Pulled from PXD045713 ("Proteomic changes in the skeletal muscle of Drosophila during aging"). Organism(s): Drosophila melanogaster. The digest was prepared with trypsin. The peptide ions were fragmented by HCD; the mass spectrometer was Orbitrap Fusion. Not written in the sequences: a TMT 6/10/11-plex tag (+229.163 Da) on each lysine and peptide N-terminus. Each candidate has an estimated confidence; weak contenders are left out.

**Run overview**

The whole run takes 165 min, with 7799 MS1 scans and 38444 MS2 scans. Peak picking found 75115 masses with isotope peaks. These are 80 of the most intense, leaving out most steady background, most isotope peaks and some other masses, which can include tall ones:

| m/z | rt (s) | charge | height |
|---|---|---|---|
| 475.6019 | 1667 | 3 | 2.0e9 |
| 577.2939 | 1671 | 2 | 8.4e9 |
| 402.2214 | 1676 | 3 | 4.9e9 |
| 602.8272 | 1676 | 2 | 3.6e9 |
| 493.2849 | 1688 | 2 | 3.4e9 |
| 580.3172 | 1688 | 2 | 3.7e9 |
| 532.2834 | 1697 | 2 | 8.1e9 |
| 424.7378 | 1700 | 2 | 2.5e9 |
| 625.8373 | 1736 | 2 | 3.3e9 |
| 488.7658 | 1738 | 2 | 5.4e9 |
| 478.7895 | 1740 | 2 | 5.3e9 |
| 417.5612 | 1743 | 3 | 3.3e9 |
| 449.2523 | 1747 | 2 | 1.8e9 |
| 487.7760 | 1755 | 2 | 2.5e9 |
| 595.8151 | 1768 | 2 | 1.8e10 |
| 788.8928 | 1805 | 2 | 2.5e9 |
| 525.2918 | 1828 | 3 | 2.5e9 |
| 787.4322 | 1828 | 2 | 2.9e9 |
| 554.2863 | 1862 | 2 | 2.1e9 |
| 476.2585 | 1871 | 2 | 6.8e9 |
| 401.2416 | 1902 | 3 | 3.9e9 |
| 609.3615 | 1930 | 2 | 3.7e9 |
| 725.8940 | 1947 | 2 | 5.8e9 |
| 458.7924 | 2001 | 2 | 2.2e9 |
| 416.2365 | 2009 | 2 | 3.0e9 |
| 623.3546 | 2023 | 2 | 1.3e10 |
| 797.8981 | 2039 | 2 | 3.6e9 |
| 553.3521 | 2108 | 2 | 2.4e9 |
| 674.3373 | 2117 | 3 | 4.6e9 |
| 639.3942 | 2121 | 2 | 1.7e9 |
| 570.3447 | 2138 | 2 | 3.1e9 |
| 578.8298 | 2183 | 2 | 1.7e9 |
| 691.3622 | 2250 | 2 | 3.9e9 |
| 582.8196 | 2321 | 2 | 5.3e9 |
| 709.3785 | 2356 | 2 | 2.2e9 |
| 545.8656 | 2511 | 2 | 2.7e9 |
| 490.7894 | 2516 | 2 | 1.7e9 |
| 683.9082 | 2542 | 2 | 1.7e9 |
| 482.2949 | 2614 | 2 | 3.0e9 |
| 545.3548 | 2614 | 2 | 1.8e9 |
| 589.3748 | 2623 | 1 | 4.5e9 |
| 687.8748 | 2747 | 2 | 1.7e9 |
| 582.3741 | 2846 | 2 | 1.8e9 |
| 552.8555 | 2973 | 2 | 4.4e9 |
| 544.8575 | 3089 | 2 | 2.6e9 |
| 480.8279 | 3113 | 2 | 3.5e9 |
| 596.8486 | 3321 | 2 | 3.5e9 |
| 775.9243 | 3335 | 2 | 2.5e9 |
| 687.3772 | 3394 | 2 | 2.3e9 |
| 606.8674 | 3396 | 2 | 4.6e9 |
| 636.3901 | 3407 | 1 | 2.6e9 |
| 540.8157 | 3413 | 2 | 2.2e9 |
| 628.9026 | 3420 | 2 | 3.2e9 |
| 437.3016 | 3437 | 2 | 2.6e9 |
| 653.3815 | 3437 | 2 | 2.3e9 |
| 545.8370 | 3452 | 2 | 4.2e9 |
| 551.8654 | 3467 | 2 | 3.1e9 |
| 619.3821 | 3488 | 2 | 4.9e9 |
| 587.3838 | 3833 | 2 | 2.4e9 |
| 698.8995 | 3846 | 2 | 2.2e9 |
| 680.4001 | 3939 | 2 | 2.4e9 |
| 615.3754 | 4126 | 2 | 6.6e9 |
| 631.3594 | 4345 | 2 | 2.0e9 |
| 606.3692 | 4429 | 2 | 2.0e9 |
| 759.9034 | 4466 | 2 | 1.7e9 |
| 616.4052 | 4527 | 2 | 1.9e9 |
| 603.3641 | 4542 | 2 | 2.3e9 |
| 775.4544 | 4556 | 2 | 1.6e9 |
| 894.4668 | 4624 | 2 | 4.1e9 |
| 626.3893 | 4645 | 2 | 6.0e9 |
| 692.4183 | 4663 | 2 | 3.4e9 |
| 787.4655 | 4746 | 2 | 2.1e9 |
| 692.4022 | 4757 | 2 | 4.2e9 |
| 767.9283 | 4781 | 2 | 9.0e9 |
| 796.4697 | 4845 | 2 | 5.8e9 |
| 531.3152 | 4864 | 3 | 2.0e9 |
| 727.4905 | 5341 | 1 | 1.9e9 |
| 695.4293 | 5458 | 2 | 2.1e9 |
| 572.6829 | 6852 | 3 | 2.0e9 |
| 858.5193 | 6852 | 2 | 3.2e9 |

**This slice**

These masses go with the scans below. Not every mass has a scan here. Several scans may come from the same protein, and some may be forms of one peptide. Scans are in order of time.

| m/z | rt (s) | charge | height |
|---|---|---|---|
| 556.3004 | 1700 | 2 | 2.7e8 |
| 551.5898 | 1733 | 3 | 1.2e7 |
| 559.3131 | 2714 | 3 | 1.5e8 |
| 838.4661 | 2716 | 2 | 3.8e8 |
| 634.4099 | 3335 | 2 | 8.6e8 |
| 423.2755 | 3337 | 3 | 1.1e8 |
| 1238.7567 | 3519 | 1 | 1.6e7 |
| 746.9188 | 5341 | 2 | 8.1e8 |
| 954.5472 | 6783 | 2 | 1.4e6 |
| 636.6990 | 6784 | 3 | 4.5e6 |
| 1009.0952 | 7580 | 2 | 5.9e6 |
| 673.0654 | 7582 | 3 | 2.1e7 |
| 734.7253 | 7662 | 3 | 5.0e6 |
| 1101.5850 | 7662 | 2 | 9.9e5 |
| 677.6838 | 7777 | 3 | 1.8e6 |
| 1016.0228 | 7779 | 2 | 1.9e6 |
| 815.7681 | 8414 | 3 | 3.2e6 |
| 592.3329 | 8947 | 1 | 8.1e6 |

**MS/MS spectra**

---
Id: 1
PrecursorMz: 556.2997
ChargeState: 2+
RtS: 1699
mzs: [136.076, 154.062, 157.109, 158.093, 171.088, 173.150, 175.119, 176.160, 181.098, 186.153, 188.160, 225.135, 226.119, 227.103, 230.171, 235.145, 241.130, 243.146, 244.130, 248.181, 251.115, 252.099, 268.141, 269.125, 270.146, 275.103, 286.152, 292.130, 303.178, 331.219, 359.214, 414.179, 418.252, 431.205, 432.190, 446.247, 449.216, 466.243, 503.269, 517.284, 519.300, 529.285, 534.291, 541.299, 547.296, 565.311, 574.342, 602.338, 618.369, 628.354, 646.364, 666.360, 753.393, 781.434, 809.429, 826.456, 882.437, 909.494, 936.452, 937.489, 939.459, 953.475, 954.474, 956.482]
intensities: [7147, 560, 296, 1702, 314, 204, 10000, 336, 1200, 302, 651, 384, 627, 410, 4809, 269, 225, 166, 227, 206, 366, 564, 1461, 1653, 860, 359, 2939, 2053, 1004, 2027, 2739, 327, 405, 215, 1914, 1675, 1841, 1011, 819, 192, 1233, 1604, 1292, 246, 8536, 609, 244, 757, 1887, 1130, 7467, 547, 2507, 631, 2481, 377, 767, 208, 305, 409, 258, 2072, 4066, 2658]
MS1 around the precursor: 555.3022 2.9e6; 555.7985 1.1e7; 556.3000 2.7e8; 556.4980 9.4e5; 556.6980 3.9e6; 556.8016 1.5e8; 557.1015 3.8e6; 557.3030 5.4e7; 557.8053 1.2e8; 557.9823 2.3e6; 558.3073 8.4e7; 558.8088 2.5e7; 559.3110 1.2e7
Labelled peaks:
* 175.119 = y1 +R
* 303.178 = y2 +Q
* 466.243 = y3 +Y
* 565.311 = y4 +V
* 666.360 = y5 +T
* 753.393 = y6 +S
* 359.214 = b1 +E
* 446.247 = b2 +S
* 547.296 = b3 +T
* 646.364 = b4 +V
* 809.429 = b5 +Y
* 937.489 = b6 +Q
* 157.109 = y1-H2O
* 158.093 = y1-NH3
* 286.152 = y2-NH3
* 449.216 = y3-NH3
* 529.285 = b3-H2O
* 628.354 = b4-H2O
* 331.219 = a1
* 418.252 = a2
* 519.300 = a3
* 618.369 = a4
* 781.434 = a5
* 909.494 = a6
* 292.130 = internal YQ
* 136.076 = immonium Y
* 230.171 = intact tag
Possible sequences:
1) ESTVYQR	confident, 99%
Protein: Uncharacterized protein, isoform M (Dmel\CG5174, A1ZB79)

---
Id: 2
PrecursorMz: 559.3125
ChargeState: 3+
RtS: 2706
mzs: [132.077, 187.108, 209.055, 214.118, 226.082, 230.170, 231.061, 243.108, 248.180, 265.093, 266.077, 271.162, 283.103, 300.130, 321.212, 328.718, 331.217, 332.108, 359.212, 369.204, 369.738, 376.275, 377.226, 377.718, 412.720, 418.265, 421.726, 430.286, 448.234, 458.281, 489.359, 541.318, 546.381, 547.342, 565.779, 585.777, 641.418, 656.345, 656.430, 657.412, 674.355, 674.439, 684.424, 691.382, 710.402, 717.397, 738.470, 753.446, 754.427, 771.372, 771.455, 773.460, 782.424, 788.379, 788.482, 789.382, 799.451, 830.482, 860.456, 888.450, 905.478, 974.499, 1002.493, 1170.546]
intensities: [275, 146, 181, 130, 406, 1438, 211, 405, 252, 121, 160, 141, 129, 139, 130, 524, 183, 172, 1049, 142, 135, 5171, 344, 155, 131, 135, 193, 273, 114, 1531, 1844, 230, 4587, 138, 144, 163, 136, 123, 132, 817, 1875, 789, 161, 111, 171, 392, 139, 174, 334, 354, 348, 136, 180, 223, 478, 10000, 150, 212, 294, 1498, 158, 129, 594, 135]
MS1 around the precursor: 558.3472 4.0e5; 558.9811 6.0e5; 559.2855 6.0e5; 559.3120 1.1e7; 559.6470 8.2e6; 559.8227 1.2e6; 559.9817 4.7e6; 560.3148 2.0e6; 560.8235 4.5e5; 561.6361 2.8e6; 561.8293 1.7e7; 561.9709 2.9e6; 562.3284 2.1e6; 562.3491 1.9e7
Labelled peaks:
* 376.275 = y1 +K
* 489.359 = y2 +L
* 546.381 = y3 +G
* 674.439 = y4 +Q
* 788.482 = y5 +N
* 359.212 = b1 +E
* 458.281 = b2 +V
* 674.355 = b4 +TD
* 789.382 = b5 +D
* 888.450 = b6 +V
* 1002.493 = b7 +N
* 656.430 = y4-H2O
* 657.412 = y4-NH3
* 771.455 = y5-NH3
* 541.318 = b3-H2O
* 656.345 = b4-H2O
* 771.372 = b5-H2O
* 1170.546 = b9-NH3
* 331.217 = a1
* 430.286 = a2
* 860.456 = a6
* 974.499 = a7
* 214.118 = internal VN
* 231.061 = internal DD
* 243.108 = internal NQ
* 300.130 = internal NQG
* 332.108 = internal TDD
* 230.170 = intact tag
Possible sequences:
1) EVTDDVNQGLK	confident, 99%
Protein: Uncharacterized protein, isoform M (Dmel\CG5174, A1ZB79)

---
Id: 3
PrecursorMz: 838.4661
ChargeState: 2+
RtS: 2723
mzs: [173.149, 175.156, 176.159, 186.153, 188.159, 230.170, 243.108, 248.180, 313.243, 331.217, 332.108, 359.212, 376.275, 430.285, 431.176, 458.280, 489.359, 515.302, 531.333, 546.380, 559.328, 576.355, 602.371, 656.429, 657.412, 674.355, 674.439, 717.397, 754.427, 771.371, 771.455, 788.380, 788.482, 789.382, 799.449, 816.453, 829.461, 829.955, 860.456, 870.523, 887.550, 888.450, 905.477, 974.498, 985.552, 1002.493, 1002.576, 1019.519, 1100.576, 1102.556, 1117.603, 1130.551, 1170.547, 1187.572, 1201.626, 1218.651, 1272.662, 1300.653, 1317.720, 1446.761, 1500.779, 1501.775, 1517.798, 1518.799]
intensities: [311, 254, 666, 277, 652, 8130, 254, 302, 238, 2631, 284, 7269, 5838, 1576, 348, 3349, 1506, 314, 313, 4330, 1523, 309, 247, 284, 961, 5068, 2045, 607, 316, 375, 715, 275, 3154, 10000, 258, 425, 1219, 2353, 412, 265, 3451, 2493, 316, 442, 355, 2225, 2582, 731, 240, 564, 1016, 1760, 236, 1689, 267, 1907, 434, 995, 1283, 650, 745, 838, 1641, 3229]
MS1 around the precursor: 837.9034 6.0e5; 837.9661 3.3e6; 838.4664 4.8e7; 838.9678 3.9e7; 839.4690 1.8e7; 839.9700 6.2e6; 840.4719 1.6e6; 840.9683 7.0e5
The same neutral mass as scan 2, at another charge and at about the same time. The peaks in common include scan 2's b5, b6, b7, y1, y2, y3, y4 and y5.
Labelled peaks:
* 376.275 = y1 +K
* 489.359 = y2 +L
* 546.380 = y3 +G
* 674.439 = y4 +Q
* 788.482 = y5 +N
* 887.550 = y6 +V
* 1002.576 = y7 +D
* 1117.603 = y8 +D
* 1218.651 = y9 +T
* 1317.720 = y10 +V
* 359.212 = b1 +E
* 458.280 = b2 +V
* 559.328 = b3 +T
* 674.355 = b4 +D
* 789.382 = b5 +D
* 888.450 = b6 +V
* 1002.493 = b7 +N
* 1130.551 = b8 +Q
* 1187.572 = b9 +G
* 1300.653 = b10 +L
* 656.429 = y4-H2O
* 657.412 = y4-NH3
* 771.455 = y5-NH3
* 870.523 = y6-NH3
* 985.552 = y7-NH3
* 1100.576 = y8-NH3
* 1201.626 = y9-NH3
* 771.371 = b5-H2O
* 1170.547 = b9-NH3
* 331.217 = a1
* 430.285 = a2
* 531.333 = a3
* 860.456 = a6
* 974.498 = a7
* 1102.556 = a8
* 1272.662 = a10
* 829.461 = p-H2O++
* 829.955 = p-NH3++
* 243.108 = internal NQ
* 332.108 = internal TDD
* 431.176 = internal VTDD
* 230.170 = intact tag
Possible sequences:
1) EVTDDVNQGLK	confident, 99%
Protein: Uncharacterized protein, isoform M (Dmel\CG5174, A1ZB79)

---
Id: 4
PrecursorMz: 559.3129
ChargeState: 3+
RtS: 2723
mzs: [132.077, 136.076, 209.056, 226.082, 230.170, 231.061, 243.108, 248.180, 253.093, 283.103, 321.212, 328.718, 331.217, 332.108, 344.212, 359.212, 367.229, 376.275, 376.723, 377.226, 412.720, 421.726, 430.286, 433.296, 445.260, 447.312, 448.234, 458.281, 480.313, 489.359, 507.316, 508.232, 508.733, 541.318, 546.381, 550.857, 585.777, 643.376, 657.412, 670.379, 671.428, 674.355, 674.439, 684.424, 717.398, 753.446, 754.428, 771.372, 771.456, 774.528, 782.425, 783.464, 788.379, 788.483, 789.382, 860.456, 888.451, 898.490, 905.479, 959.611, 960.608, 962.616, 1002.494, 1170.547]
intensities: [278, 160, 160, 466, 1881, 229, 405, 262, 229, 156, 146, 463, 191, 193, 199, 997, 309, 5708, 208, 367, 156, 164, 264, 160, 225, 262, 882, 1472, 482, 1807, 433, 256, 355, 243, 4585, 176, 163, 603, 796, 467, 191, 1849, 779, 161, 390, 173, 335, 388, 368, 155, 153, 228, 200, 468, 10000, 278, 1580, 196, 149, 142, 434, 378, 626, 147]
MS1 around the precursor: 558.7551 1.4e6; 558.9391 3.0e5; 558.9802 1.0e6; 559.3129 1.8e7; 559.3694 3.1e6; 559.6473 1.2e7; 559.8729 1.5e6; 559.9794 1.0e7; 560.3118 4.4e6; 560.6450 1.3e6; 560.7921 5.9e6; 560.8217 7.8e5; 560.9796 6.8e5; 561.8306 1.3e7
The same neutral mass as scan 3, at another charge and at about the same time. Recurring here: that scan's b5, b6, b7, y1, y2, y3, y4 and y5.
Labelled peaks:
* 376.275 = y1 +K
* 489.359 = y2 +L
* 546.381 = y3 +G
* 674.439 = y4 +Q
* 788.483 = y5 +N
* 359.212 = b1 +E
* 458.281 = b2 +V
* 674.355 = b4 +TD
* 789.382 = b5 +D
* 888.451 = b6 +V
* 1002.494 = b7 +N
* 657.412 = y4-NH3
* 771.456 = y5-NH3
* 541.318 = b3-H2O
* 771.372 = b5-H2O
* 1170.547 = b9-NH3
* 331.217 = a1
* 430.286 = a2
* 860.456 = a6
* 231.061 = internal DD
* 243.108 = internal NQ
* 332.108 = internal TDD
* 230.170 = intact tag
Possible sequences:
1) EVTDDVNQGLK	confident, 99%
Protein: Uncharacterized protein, isoform M (Dmel\CG5174, A1ZB79)
Probable co-eluting peptide: HLYHDLYMK, charge 3, m/z 559.98; its peaks: b2 480.313, y2 507.316, b3 643.376, y3 670.379, y4 783.464, y5 898.490

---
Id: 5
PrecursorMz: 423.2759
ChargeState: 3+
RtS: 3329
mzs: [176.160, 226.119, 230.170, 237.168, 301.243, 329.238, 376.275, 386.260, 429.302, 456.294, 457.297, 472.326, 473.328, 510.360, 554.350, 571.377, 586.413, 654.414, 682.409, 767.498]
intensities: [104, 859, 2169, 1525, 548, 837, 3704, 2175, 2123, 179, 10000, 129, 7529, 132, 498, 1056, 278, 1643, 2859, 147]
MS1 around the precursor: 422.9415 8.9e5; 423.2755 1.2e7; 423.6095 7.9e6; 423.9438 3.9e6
Labelled peaks:
* 376.275 = y1 +K
* 473.328 = y2 +P
* 237.168 = y2++
* 586.413 = y3 +L
* 329.238 = b1 +V
* 386.260 = b2 +G
* 457.297 = b3 +A
* 554.350 = b4 +P
* 682.409 = b5 +Q
* 301.243 = a1
* 429.302 = a3
* 654.414 = a5
* 226.119 = internal PQ
* 230.170 = intact tag
Possible sequences:
1) VGAPQLPK	confident, 99%
Protein: Imaginal disk growth factor 6 (Idgf6, Q23997)

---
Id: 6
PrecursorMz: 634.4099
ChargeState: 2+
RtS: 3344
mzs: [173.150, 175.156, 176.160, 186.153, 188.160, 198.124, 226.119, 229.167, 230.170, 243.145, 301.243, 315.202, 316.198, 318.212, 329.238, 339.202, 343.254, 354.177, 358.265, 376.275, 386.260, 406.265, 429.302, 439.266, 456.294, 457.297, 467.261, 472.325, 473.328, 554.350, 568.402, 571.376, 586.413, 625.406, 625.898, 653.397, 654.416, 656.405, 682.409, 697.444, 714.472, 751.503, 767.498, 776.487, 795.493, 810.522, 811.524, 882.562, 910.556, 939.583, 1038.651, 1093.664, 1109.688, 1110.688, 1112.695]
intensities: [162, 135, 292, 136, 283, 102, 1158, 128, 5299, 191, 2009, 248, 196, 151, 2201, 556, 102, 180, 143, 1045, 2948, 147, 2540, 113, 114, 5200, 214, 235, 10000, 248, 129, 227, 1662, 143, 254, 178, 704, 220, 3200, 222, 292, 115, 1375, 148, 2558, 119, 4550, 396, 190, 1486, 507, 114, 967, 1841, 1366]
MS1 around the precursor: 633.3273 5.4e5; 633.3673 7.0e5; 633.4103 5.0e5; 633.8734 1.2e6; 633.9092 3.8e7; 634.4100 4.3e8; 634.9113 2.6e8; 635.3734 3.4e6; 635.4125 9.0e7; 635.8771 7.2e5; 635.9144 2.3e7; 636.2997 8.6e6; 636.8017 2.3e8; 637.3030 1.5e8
Same neutral mass as scan 5, in a different charge state and at about the same time. The peaks in common include scan 5's b1, b2, b3, b4, b5, y1, y2 and y3.
Labelled peaks:
* 376.275 = y1 +K
* 473.328 = y2 +P
* 586.413 = y3 +L
* 714.472 = y4 +Q
* 811.524 = y5 +P
* 406.265 = y5++
* 882.562 = y6 +A
* 939.583 = y7 +G
* 329.238 = b1 +V
* 386.260 = b2 +G
* 457.297 = b3 +A
* 554.350 = b4 +P
* 682.409 = b5 +Q
* 795.493 = b6 +L
* 568.402 = y3-H2O
* 697.444 = y4-NH3
* 301.243 = a1
* 358.265 = a2
* 429.302 = a3
* 654.416 = a5
* 767.498 = a6
* 625.406 = p-H2O++
* 625.898 = p-NH3++
* 198.124 = internal PQ-CO
* 226.119 = internal PQ
* 339.202 = internal PQL
* 354.177 = internal GAPQ
* 230.170 = intact tag
Possible sequences:
1) VGAPQLPK	confident, 99%
Protein: Imaginal disk growth factor 6 (Idgf6, Q23997)

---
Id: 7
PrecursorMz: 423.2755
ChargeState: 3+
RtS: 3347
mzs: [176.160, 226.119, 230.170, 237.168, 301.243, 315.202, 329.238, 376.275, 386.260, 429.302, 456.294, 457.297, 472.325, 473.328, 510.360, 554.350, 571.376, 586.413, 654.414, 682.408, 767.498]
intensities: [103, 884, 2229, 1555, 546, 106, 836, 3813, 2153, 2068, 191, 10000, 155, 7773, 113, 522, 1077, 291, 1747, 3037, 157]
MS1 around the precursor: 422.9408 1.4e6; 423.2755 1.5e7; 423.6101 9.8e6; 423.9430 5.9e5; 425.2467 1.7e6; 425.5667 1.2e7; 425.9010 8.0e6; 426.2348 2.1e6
Same neutral mass as scan 6, at another charge and at about the same time. Recurring here: that scan's b1, b2, b3, b4, b5, y1, y2 and y3.
Labelled peaks:
* 376.275 = y1 +K
* 473.328 = y2 +P
* 237.168 = y2++
* 586.413 = y3 +L
* 329.238 = b1 +V
* 386.260 = b2 +G
* 457.297 = b3 +A
* 554.350 = b4 +P
* 682.408 = b5 +Q
* 301.243 = a1
* 429.302 = a3
* 654.414 = a5
* 226.119 = internal PQ
* 230.170 = intact tag
Possible sequences:
1) VGAPQLPK	confident, 99%
Protein: Imaginal disk growth factor 6 (Idgf6, Q23997)

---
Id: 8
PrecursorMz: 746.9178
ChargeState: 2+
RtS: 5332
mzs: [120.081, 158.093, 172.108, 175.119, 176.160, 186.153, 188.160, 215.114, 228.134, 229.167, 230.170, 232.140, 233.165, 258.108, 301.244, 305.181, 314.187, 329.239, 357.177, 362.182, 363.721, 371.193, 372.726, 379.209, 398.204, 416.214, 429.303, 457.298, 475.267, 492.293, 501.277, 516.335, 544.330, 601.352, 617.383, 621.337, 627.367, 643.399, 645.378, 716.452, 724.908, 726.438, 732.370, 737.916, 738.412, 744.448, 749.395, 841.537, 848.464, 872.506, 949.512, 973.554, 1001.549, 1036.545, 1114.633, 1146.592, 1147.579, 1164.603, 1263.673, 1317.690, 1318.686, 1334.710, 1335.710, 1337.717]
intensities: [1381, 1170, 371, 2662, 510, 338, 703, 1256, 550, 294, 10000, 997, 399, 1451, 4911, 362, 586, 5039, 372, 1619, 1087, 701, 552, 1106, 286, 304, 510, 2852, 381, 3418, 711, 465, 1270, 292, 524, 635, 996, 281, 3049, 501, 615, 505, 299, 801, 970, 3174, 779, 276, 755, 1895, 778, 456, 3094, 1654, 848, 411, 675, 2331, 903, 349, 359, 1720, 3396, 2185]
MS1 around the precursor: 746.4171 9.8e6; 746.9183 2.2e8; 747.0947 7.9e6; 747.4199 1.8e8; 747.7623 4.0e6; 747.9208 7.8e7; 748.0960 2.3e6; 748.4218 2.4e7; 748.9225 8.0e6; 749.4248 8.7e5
Labelled peaks:
* 175.119 = y1 +R
* 232.140 = y2 +G
* 379.209 = y3 +F
* 492.293 = y4 +L
* 621.337 = y5 +E
* 749.395 = y6 +Q
* 848.464 = y7 +V
* 949.512 = y8 +T
* 1036.545 = y9 +S
* 1164.603 = y10 +Q
* 329.239 = b1 +V
* 457.298 = b2 +Q
* 544.330 = b3 +S
* 645.378 = b4 +T
* 744.448 = b5 +V
* 872.506 = b6 +Q
* 1001.549 = b7 +E
* 1114.633 = b8 +L
* 158.093 = y1-NH3
* 215.114 = y2-NH3
* 362.182 = y3-NH3
* 732.370 = y6-NH3
* 1146.592 = y10-H2O
* 1147.579 = y10-NH3
* 627.367 = b4-H2O
* 726.438 = b5-H2O
* 301.244 = a1
* 429.303 = a2
* 516.335 = a3
* 617.383 = a4
* 716.452 = a5
* 973.554 = a7
* 737.916 = p-H2O++
* 738.412 = p-NH3++
* 228.134 = internal VQ
* 258.108 = internal QE
* 357.177 = internal VQE
* 371.193 = internal QEL
* 416.214 = internal QSTV
* 120.081 = immonium F
* 230.170 = intact tag
Possible sequences:
1) VQSTVQELFGR	confident, 99%
Protein: Heat shock 70 kDa protein cognate 5 (Hsc70-5, P29845)

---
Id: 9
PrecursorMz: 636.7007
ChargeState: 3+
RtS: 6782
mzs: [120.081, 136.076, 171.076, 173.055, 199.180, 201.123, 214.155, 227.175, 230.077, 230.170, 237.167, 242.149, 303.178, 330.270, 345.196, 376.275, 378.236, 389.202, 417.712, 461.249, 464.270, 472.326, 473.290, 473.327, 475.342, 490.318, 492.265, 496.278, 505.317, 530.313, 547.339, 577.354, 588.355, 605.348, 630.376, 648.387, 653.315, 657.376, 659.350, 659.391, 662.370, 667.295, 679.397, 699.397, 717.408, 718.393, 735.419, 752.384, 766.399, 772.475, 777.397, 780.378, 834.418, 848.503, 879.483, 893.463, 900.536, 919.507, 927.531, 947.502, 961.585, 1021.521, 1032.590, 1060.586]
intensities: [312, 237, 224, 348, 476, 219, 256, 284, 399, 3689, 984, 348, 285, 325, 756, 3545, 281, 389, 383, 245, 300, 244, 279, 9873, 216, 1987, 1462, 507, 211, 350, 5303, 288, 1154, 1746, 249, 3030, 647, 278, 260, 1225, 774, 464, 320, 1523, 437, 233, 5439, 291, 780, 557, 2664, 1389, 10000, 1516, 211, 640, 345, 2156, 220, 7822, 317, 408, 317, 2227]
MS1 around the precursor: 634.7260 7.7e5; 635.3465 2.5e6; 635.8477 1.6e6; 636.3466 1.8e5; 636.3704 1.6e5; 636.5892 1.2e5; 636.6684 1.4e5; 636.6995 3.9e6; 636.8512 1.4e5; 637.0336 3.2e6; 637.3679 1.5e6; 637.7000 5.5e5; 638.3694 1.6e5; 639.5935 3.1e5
Labelled peaks:
* 376.275 = y1 +K
* 490.318 = y2 +N
* 547.339 = y3 +G
* 648.387 = y4 +T
* 735.419 = y5 +S
* 848.503 = y6 +L
* 961.585 = y7 +L
* 345.196 = b1 +D
* 492.265 = b2 +F
* 605.348 = b3 +L
* 662.370 = b4 +G
* 777.397 = b5 +D
* 834.418 = b6 +G
* 947.502 = b7 +L
* 1060.586 = b8 +L
* 473.290 = y2-NH3
* 530.313 = y3-NH3
* 630.376 = y4-H2O
* 717.408 = y5-H2O
* 718.393 = y5-NH3
* 464.270 = a2
* 577.354 = a3
* 919.507 = a7
* 1032.590 = a8
* 173.055 = internal GD
* 199.180 = internal LL-CO
* 201.123 = internal LS
* 227.175 = internal LL
* 230.077 = internal GDG
* 120.081 = immonium F
* 230.170 = intact tag
Possible sequences:
1) DFLGDGLLLSTGNK	confident, 99%
Protein: Probable cytochrome P450 4d21 (Cyp4d21, Q9VLZ7)

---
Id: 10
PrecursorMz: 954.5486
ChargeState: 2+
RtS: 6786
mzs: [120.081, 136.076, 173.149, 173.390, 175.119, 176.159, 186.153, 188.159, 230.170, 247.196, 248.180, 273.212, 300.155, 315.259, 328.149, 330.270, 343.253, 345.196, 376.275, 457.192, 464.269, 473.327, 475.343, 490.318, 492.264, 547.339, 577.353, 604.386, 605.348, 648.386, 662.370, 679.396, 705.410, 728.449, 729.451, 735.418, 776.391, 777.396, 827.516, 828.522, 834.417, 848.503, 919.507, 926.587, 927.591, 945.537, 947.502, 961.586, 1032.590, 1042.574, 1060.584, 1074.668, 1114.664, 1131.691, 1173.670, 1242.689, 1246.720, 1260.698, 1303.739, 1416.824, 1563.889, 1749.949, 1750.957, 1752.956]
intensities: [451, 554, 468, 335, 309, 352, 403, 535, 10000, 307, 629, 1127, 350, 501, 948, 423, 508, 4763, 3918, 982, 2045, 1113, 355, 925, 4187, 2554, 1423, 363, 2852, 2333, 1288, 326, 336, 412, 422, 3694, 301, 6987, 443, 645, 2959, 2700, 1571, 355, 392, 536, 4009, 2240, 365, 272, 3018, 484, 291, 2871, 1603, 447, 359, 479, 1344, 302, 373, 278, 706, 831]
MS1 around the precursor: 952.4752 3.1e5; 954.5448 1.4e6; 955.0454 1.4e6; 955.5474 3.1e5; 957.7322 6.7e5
The same neutral mass as scan 9, at another charge and at about the same time. Recurring here: that scan's b8, y1, y2, y3, y4, y5, y6 and y7.
Labelled peaks:
* 376.275 = y1 +K
* 490.318 = y2 +N
* 547.339 = y3 +G
* 648.386 = y4 +T
* 735.418 = y5 +S
* 848.503 = y6 +L
* 961.586 = y7 +L
* 1074.668 = y8 +L
* 1131.691 = y9 +G
* 1246.720 = y10 +D
* 1303.739 = y11 +G
* 1416.824 = y12 +L
* 1563.889 = y13 +F
* 345.196 = b1 +D
* 492.264 = b2 +F
* 605.348 = b3 +L
* 662.370 = b4 +G
* 777.396 = b5 +D
* 834.417 = b6 +G
* 947.502 = b7 +L
* 1060.584 = b8 +L
* 1173.670 = b9 +L
* 1260.698 = b10 +S
* 1114.664 = y9-NH3
* 1042.574 = b8-H2O
* 1242.689 = b10-H2O
* 464.269 = a2
* 577.353 = a3
* 919.507 = a7
* 1032.590 = a8
* 945.537 = p-H2O++
* 120.081 = immonium F
* 230.170 = intact tag
Possible sequences:
1) DFLGDGLLLSTGNK	confident, 99%
Protein: Probable cytochrome P450 4d21 (Cyp4d21, Q9VLZ7)

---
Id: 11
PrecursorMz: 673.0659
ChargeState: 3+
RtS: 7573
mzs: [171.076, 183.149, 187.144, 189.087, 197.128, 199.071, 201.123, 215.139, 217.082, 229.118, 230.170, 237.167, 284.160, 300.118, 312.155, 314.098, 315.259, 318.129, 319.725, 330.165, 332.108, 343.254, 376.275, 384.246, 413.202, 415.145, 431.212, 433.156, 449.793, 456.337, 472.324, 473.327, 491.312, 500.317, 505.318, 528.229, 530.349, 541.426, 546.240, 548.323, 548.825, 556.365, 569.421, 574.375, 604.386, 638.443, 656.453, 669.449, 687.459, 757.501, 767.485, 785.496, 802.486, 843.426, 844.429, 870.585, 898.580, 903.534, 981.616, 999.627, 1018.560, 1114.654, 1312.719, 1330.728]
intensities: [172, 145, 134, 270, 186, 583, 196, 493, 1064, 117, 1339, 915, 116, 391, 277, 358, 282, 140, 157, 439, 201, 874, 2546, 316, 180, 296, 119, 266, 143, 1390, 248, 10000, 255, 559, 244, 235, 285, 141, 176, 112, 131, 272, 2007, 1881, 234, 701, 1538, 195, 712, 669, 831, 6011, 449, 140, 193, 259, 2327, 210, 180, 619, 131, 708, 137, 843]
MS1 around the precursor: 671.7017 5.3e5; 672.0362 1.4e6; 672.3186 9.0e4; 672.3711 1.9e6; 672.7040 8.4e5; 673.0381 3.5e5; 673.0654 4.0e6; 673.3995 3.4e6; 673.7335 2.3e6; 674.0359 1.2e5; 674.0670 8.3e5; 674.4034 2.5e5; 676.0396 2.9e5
Labelled peaks:
* 376.275 = y1 +K
* 473.327 = y2 +P
* 237.167 = y2++
* 574.375 = y3 +T
* 687.459 = y4 +L
* 802.486 = y5 +D
* 903.534 = y6 +T
* 1018.560 = y7 +D
* 343.254 = b1 +I
* 456.337 = b2 +L
* 569.421 = b3 +L
* 656.453 = b4 +S
* 785.496 = b5 +E
* 898.580 = b6 +L
* 999.627 = b7 +T
* 1114.654 = b8 +D
* 1330.728 = b10 +TD
* 556.365 = y3-H2O
* 669.449 = y4-H2O
* 638.443 = b4-H2O
* 767.485 = b5-H2O
* 981.616 = b7-H2O
* 1312.719 = b10-H2O
* 315.259 = a1
* 541.426 = a3
* 757.501 = a5
* 870.585 = a6
* 187.144 = internal LT-CO
* 189.087 = internal SE-CO
* 197.128 = internal LT-H2O
* 199.071 = internal SE-H2O
* 201.123 = internal LS
* 215.139 = internal LT
* 217.082 = internal SE
* 229.118 = internal DL
* 300.118 = internal TDT-H2O
* 312.155 = internal LSE-H2O
* 314.098 = internal DTD-H2O
* 318.129 = internal TDT
* 330.165 = internal LSE
* 332.108 = internal DTD
* 431.212 = internal SELT
* 433.156 = internal TDTD
* 230.170 = intact tag
Possible sequences:
1) ILLSELTDTDLTPK	confident, 99%
Protein: RE39339p (Pdpr, Q8MQN6)

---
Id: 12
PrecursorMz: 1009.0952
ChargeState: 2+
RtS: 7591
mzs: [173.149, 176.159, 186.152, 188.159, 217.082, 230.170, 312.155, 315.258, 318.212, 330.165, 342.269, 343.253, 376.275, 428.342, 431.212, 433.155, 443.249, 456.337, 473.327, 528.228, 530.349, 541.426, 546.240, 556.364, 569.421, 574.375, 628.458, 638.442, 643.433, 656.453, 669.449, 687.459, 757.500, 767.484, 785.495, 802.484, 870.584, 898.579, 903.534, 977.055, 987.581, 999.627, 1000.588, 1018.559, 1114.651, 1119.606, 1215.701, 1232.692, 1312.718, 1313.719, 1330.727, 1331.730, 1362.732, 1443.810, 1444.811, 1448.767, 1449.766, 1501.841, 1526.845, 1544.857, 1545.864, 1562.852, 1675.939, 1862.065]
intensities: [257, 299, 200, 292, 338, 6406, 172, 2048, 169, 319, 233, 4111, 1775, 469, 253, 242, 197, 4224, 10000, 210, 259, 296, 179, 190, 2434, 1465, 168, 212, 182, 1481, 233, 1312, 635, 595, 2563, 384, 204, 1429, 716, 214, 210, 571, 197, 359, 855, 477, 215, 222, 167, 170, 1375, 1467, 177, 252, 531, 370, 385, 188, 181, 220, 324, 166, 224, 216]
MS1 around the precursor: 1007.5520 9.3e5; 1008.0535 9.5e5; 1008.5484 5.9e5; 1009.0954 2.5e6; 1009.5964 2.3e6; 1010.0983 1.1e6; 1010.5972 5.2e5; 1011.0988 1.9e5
The same neutral mass as scan 11, in a different charge state and at about the same time. Shared peaks include scan 11's b10, y1, y2, y3, y4, y5, y6 and y7.
Labelled peaks:
* 376.275 = y1 +K
* 473.327 = y2 +P
* 574.375 = y3 +T
* 687.459 = y4 +L
* 802.484 = y5 +D
* 903.534 = y6 +T
* 1018.559 = y7 +D
* 1119.606 = y8 +T
* 1232.692 = y9 +L
* 1448.767 = y11 +SE
* 343.253 = b1 +I
* 456.337 = b2 +L
* 569.421 = b3 +L
* 656.453 = b4 +S
* 785.495 = b5 +E
* 898.579 = b6 +L
* 999.627 = b7 +T
* 1114.651 = b8 +D
* 1215.701 = b9 +T
* 1330.727 = b10 +D
* 1443.810 = b11 +L
* 1544.857 = b12 +T
* 556.364 = y3-H2O
* 669.449 = y4-H2O
* 638.442 = b4-H2O
* 767.484 = b5-H2O
* 1312.718 = b10-H2O
* 1526.845 = b12-H2O
* 315.258 = a1
* 428.342 = a2
* 541.426 = a3
* 628.458 = a4
* 757.500 = a5
* 870.584 = a6
* 1000.588 = p-NH3++
* 217.082 = internal SE
* 312.155 = internal LSE-H2O
* 330.165 = internal LSE
* 431.212 = internal SELT
* 433.155 = internal TDTD
* 443.249 = internal LLSE
* 230.170 = intact tag
* 1313.719 = b10-H2O isotope
* 1331.730 = b10 isotope
* 1449.766 = y11 isotope
* 1545.864 = b12 isotope
Possible sequences:
1) ILLSELTDTDLTPK	confident, 99%
Protein: RE39339p (Pdpr, Q8MQN6)

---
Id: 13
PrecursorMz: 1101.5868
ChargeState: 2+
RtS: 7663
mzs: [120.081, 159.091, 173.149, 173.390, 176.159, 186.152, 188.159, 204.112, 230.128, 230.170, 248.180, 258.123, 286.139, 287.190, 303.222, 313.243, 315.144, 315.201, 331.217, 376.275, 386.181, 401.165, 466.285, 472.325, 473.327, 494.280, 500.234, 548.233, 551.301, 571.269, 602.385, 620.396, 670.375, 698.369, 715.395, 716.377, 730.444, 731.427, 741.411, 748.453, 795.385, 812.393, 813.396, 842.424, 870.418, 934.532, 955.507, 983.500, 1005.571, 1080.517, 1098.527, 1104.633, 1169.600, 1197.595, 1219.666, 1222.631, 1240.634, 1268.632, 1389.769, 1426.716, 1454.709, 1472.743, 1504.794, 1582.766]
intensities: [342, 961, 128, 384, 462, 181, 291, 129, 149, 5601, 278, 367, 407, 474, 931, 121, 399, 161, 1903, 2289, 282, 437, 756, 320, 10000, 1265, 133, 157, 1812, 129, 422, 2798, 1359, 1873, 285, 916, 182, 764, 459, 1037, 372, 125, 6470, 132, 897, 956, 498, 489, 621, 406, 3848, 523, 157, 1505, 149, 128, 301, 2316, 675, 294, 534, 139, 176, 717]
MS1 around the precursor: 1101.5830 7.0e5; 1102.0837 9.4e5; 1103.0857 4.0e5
Labelled peaks:
* 376.275 = y1 +K
* 473.327 = y2 +P
* 620.396 = y3 +F
* 748.453 = y4 +Q
* 934.532 = y5 +W
* 1005.571 = y6 +A
* 1104.633 = y7 +V
* 1219.666 = y8 +D
* 1389.769 = y10 +GL
* 1504.794 = y11 +D
* 331.217 = b1 +T
* 494.280 = b2 +Y
* 551.301 = b3 +G
* 698.369 = b4 +F
* 813.396 = b5 +D
* 870.418 = b6 +G
* 983.500 = b7 +L
* 1098.527 = b8 +D
* 1197.595 = b9 +V
* 1268.632 = b10 +A
* 1454.709 = b11 +W
* 1582.766 = b12 +Q
* 602.385 = y3-H2O
* 730.444 = y4-H2O
* 731.427 = y4-NH3
* 795.385 = b5-H2O
* 1080.517 = b8-H2O
* 303.222 = a1
* 466.285 = a2
* 670.375 = a4
* 842.424 = a6
* 955.507 = a7
* 1169.600 = a9
* 1240.634 = a10
* 1426.716 = a11
* 230.128 = internal AW-CO
* 258.123 = internal AW
* 286.139 = internal DGL
* 315.144 = internal WQ
* 386.181 = internal AWQ
* 401.165 = internal DGLD
* 120.081 = immonium F
* 159.091 = immonium W
* 230.170 = intact tag
Possible sequences:
1) TYGFDGLDVAWQFPK	confident, 99%
Protein: Imaginal disk growth factor 6 (Idgf6, Q23997)

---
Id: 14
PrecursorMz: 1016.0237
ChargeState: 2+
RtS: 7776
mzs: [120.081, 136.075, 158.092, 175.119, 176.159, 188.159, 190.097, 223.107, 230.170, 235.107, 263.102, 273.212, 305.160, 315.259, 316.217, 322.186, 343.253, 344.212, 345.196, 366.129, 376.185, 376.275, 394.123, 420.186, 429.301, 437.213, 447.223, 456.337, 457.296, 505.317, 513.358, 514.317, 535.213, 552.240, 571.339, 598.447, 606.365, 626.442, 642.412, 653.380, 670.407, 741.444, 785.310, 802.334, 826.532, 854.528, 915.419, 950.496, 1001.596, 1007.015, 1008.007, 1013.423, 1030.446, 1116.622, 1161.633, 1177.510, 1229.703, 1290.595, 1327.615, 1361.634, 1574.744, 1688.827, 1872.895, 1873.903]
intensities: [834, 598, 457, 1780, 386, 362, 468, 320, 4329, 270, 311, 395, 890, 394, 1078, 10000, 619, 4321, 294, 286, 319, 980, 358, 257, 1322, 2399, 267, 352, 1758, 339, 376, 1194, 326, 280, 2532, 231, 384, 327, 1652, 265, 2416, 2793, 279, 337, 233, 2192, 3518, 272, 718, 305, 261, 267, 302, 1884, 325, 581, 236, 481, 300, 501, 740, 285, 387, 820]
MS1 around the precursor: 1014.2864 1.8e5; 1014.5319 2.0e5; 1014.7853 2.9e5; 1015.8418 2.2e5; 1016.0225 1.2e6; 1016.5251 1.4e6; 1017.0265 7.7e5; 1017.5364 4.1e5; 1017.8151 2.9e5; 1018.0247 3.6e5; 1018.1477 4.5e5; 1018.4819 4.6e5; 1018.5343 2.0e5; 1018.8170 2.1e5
Labelled peaks:
* 175.119 = y1 +R
* 322.186 = y2 +F
* 437.213 = y3 +D
* 552.240 = y4 +D
* 802.334 = y6 +SY
* 915.419 = y7 +L
* 1030.446 = y8 +D
* 1177.510 = y9 +F
* 1290.595 = y10 +L
* 1361.634 = y11 +A
* 1574.744 = y14 +GGV
* 344.212 = b1 +N
* 457.296 = b2 +L
* 514.317 = b3 +G
* 571.339 = b4 +G
* 670.407 = b5 +V
* 741.444 = b6 +A
* 854.528 = b7 +L
* 1001.596 = b8 +F
* 1116.622 = b9 +D
* 1229.703 = b10 +L
* 158.092 = y1-NH3
* 305.160 = y2-NH3
* 420.186 = y3-NH3
* 535.213 = y4-NH3
* 785.310 = y6-NH3
* 1013.423 = y8-NH3
* 653.380 = b5-NH3
* 316.217 = a1
* 429.301 = a2
* 642.412 = a5
* 826.532 = a7
* 1007.015 = p-H2O++
* 235.107 = internal FD-CO
* 263.102 = internal FD
* 366.129 = internal SYD
* 376.185 = internal LFD
* 394.123 = internal YDD
* 447.223 = internal ALFD
* 120.081 = immonium F
* 136.075 = immonium Y
* 230.170 = intact tag
Possible sequences:
1) NLGGVALFDLSYDDFR	confident, 99%
Protein: Imaginal disk growth factor 6 (Idgf6, Q23997) (or a close relative)

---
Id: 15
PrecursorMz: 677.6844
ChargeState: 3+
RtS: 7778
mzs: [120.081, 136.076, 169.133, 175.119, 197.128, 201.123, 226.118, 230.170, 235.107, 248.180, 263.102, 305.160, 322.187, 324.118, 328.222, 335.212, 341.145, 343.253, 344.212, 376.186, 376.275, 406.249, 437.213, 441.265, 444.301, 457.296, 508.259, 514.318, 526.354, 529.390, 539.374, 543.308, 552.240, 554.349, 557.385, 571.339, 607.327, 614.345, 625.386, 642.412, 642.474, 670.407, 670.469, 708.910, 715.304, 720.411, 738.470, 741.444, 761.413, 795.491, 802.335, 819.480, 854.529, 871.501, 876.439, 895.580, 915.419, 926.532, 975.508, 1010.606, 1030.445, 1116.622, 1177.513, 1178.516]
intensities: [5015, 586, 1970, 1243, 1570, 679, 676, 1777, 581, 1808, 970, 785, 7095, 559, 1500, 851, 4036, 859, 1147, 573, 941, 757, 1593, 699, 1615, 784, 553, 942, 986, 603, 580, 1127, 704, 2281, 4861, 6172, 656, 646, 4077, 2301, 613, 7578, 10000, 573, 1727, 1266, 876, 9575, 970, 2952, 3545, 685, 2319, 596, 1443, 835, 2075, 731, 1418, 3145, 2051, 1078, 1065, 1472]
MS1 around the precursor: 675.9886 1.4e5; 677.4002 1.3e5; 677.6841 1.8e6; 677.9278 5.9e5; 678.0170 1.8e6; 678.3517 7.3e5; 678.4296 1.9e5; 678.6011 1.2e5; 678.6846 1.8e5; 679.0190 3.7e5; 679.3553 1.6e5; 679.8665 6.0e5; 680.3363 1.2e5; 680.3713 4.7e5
The same neutral mass as scan 14, at another charge and at about the same time. Recurring here: that scan's y1, y2, y3, y4, y6, y7, y8 and y9.
Labelled peaks:
* 175.119 = y1 +R
* 322.187 = y2 +F
* 437.213 = y3 +D
* 552.240 = y4 +D
* 715.304 = y5 +Y
* 802.335 = y6 +S
* 915.419 = y7 +L
* 1030.445 = y8 +D
* 1177.513 = y9 +F
* 344.212 = b1 +N
* 457.296 = b2 +L
* 514.318 = b3 +G
* 571.339 = b4 +G
* 670.407 = b5 +V
* 741.444 = b6 +A
* 854.529 = b7 +L
* 1116.622 = b9 +FD
* 305.160 = y2-NH3
* 642.412 = a5
* 201.123 = internal LS
* 235.107 = internal FD-CO
* 263.102 = internal FD
* 376.186 = internal LFD
* 120.081 = immonium F
* 136.076 = immonium Y
* 230.170 = intact tag
* 1178.516 = y9 isotope
Possible sequences:
1) NLGGVALFDLSYDDFR	confident, 99%
Protein: Imaginal disk growth factor 6 (Idgf6, Q23997) (or a close relative)

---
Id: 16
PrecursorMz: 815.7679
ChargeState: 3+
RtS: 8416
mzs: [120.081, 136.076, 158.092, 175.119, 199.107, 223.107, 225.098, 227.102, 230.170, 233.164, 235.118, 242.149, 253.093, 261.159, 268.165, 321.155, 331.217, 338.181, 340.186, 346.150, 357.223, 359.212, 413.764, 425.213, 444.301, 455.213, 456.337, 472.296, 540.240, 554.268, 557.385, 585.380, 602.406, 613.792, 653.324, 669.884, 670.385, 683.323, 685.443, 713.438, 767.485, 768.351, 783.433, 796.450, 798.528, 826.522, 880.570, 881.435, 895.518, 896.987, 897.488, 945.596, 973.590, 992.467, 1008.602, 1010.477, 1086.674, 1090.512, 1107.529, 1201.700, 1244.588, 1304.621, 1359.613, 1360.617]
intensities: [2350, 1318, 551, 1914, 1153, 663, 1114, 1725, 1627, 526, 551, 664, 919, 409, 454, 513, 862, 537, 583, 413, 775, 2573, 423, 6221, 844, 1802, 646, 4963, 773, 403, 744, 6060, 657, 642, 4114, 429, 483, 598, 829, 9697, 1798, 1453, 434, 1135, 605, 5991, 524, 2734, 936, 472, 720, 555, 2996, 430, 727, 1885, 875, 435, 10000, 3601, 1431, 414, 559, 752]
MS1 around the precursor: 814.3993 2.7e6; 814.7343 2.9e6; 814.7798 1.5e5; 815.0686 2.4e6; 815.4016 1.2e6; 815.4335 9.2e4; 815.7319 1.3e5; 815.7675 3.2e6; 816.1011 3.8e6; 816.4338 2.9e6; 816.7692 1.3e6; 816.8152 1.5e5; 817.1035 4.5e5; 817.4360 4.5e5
Labelled peaks:
* 175.119 = y1 +R
* 338.181 = y2 +Y
* 425.213 = y3 +S
* 540.240 = y4 +D
* 653.324 = y5 +I
* 768.351 = y6 +D
* 881.435 = y7 +L
* 1010.477 = y8 +E
* 1107.529 = y9 +P
* 554.268 = y9++
* 1244.588 = y10 +H
* 1359.613 = y11 +D
* 359.212 = b1 +E
* 472.296 = b2 +L
* 585.380 = b3 +I
* 713.438 = b4 +Q
* 826.522 = b5 +L
* 973.590 = b6 +F
* 1086.674 = b7 +L
* 1201.700 = b8 +D
* 669.884 = b9++ +H
* 896.987 = b13++
* 158.092 = y1-NH3
* 321.155 = y2-NH3
* 992.467 = y8-H2O
* 1090.512 = y9-NH3
* 613.792 = y10-H2O++
* 331.217 = a1
* 444.301 = a2
* 557.385 = a3
* 685.443 = a4
* 798.528 = a5
* 945.596 = a6
* 199.107 = internal PE-CO
* 225.098 = internal DH-CO
* 227.102 = internal PE
* 233.164 = internal LF-CO
* 235.118 = internal HP
* 242.149 = internal IQ
* 253.093 = internal DH
* 261.159 = internal LF
* 340.186 = internal PEL
* 455.213 = internal PELD
* 683.323 = internal PELDID
* 120.081 = immonium F
* 136.076 = immonium Y
* 230.170 = intact tag
* 670.385 = b9++ isotope
* 897.488 = b13++ isotope
* 1360.617 = y11 isotope
Possible sequences:
1) ELIQLFLDHPELDIDSYR	confident, 99%
Protein: Transient receptor potential cation channel protein painless (pain, Q9W0Y6)

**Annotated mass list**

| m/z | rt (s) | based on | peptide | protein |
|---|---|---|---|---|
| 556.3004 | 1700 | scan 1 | ESTVYQR | Uncharacterized protein, isoform M (A1ZB79) |
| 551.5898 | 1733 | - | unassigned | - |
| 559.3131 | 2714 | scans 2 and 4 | EVTDDVNQGLK | Uncharacterized protein, isoform M (A1ZB79) |
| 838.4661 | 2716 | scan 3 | EVTDDVNQGLK | Uncharacterized protein, isoform M (A1ZB79) |
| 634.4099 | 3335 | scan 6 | VGAPQLPK | Idgf6 |
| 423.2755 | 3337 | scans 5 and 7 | VGAPQLPK | Idgf6 |
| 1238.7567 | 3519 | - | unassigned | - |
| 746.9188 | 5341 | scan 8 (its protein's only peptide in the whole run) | VQSTVQELFGR | Hsc70-5 (rests on one peptide) |
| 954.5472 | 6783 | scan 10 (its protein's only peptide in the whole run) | DFLGDGLLLSTGNK | Cyp4d21 (rests on one peptide) |
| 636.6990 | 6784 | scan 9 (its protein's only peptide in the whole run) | DFLGDGLLLSTGNK | Cyp4d21 (rests on one peptide) |
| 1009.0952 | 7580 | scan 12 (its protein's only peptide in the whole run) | ILLSELTDTDLTPK | Pdpr (rests on one peptide) |
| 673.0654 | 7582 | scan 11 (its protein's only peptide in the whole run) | ILLSELTDTDLTPK | Pdpr (rests on one peptide) |
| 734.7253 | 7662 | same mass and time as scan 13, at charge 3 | TYGFDGLDVAWQFPK | Idgf6 |
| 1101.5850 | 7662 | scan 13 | TYGFDGLDVAWQFPK | Idgf6 |
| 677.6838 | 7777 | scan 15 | NLGGVALFDLSYDDFR | Idgf6 (or a close relative) |
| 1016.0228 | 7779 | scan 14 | NLGGVALFDLSYDDFR | Idgf6 (or a close relative) |
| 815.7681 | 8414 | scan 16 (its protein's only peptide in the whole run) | ELIQLFLDHPELDIDSYR | pain (rests on one peptide) |
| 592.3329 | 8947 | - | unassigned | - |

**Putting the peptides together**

- Scans 1, 2, 3 and 4: 2 peptides of Uncharacterized protein, isoform M (Dmel\CG5174, A1ZB79). These scans cover residues 96-106 and 110-116 of its 202 residues.
- Scans 5, 6, 7, 13, 14 and 15: 3 peptides of Imaginal disk growth factor 6 (Idgf6, Q23997). These scans cover residues 21-28, 154-168 and 417-432 of its 452 residues. 1 of the peptides could also come from a close relative.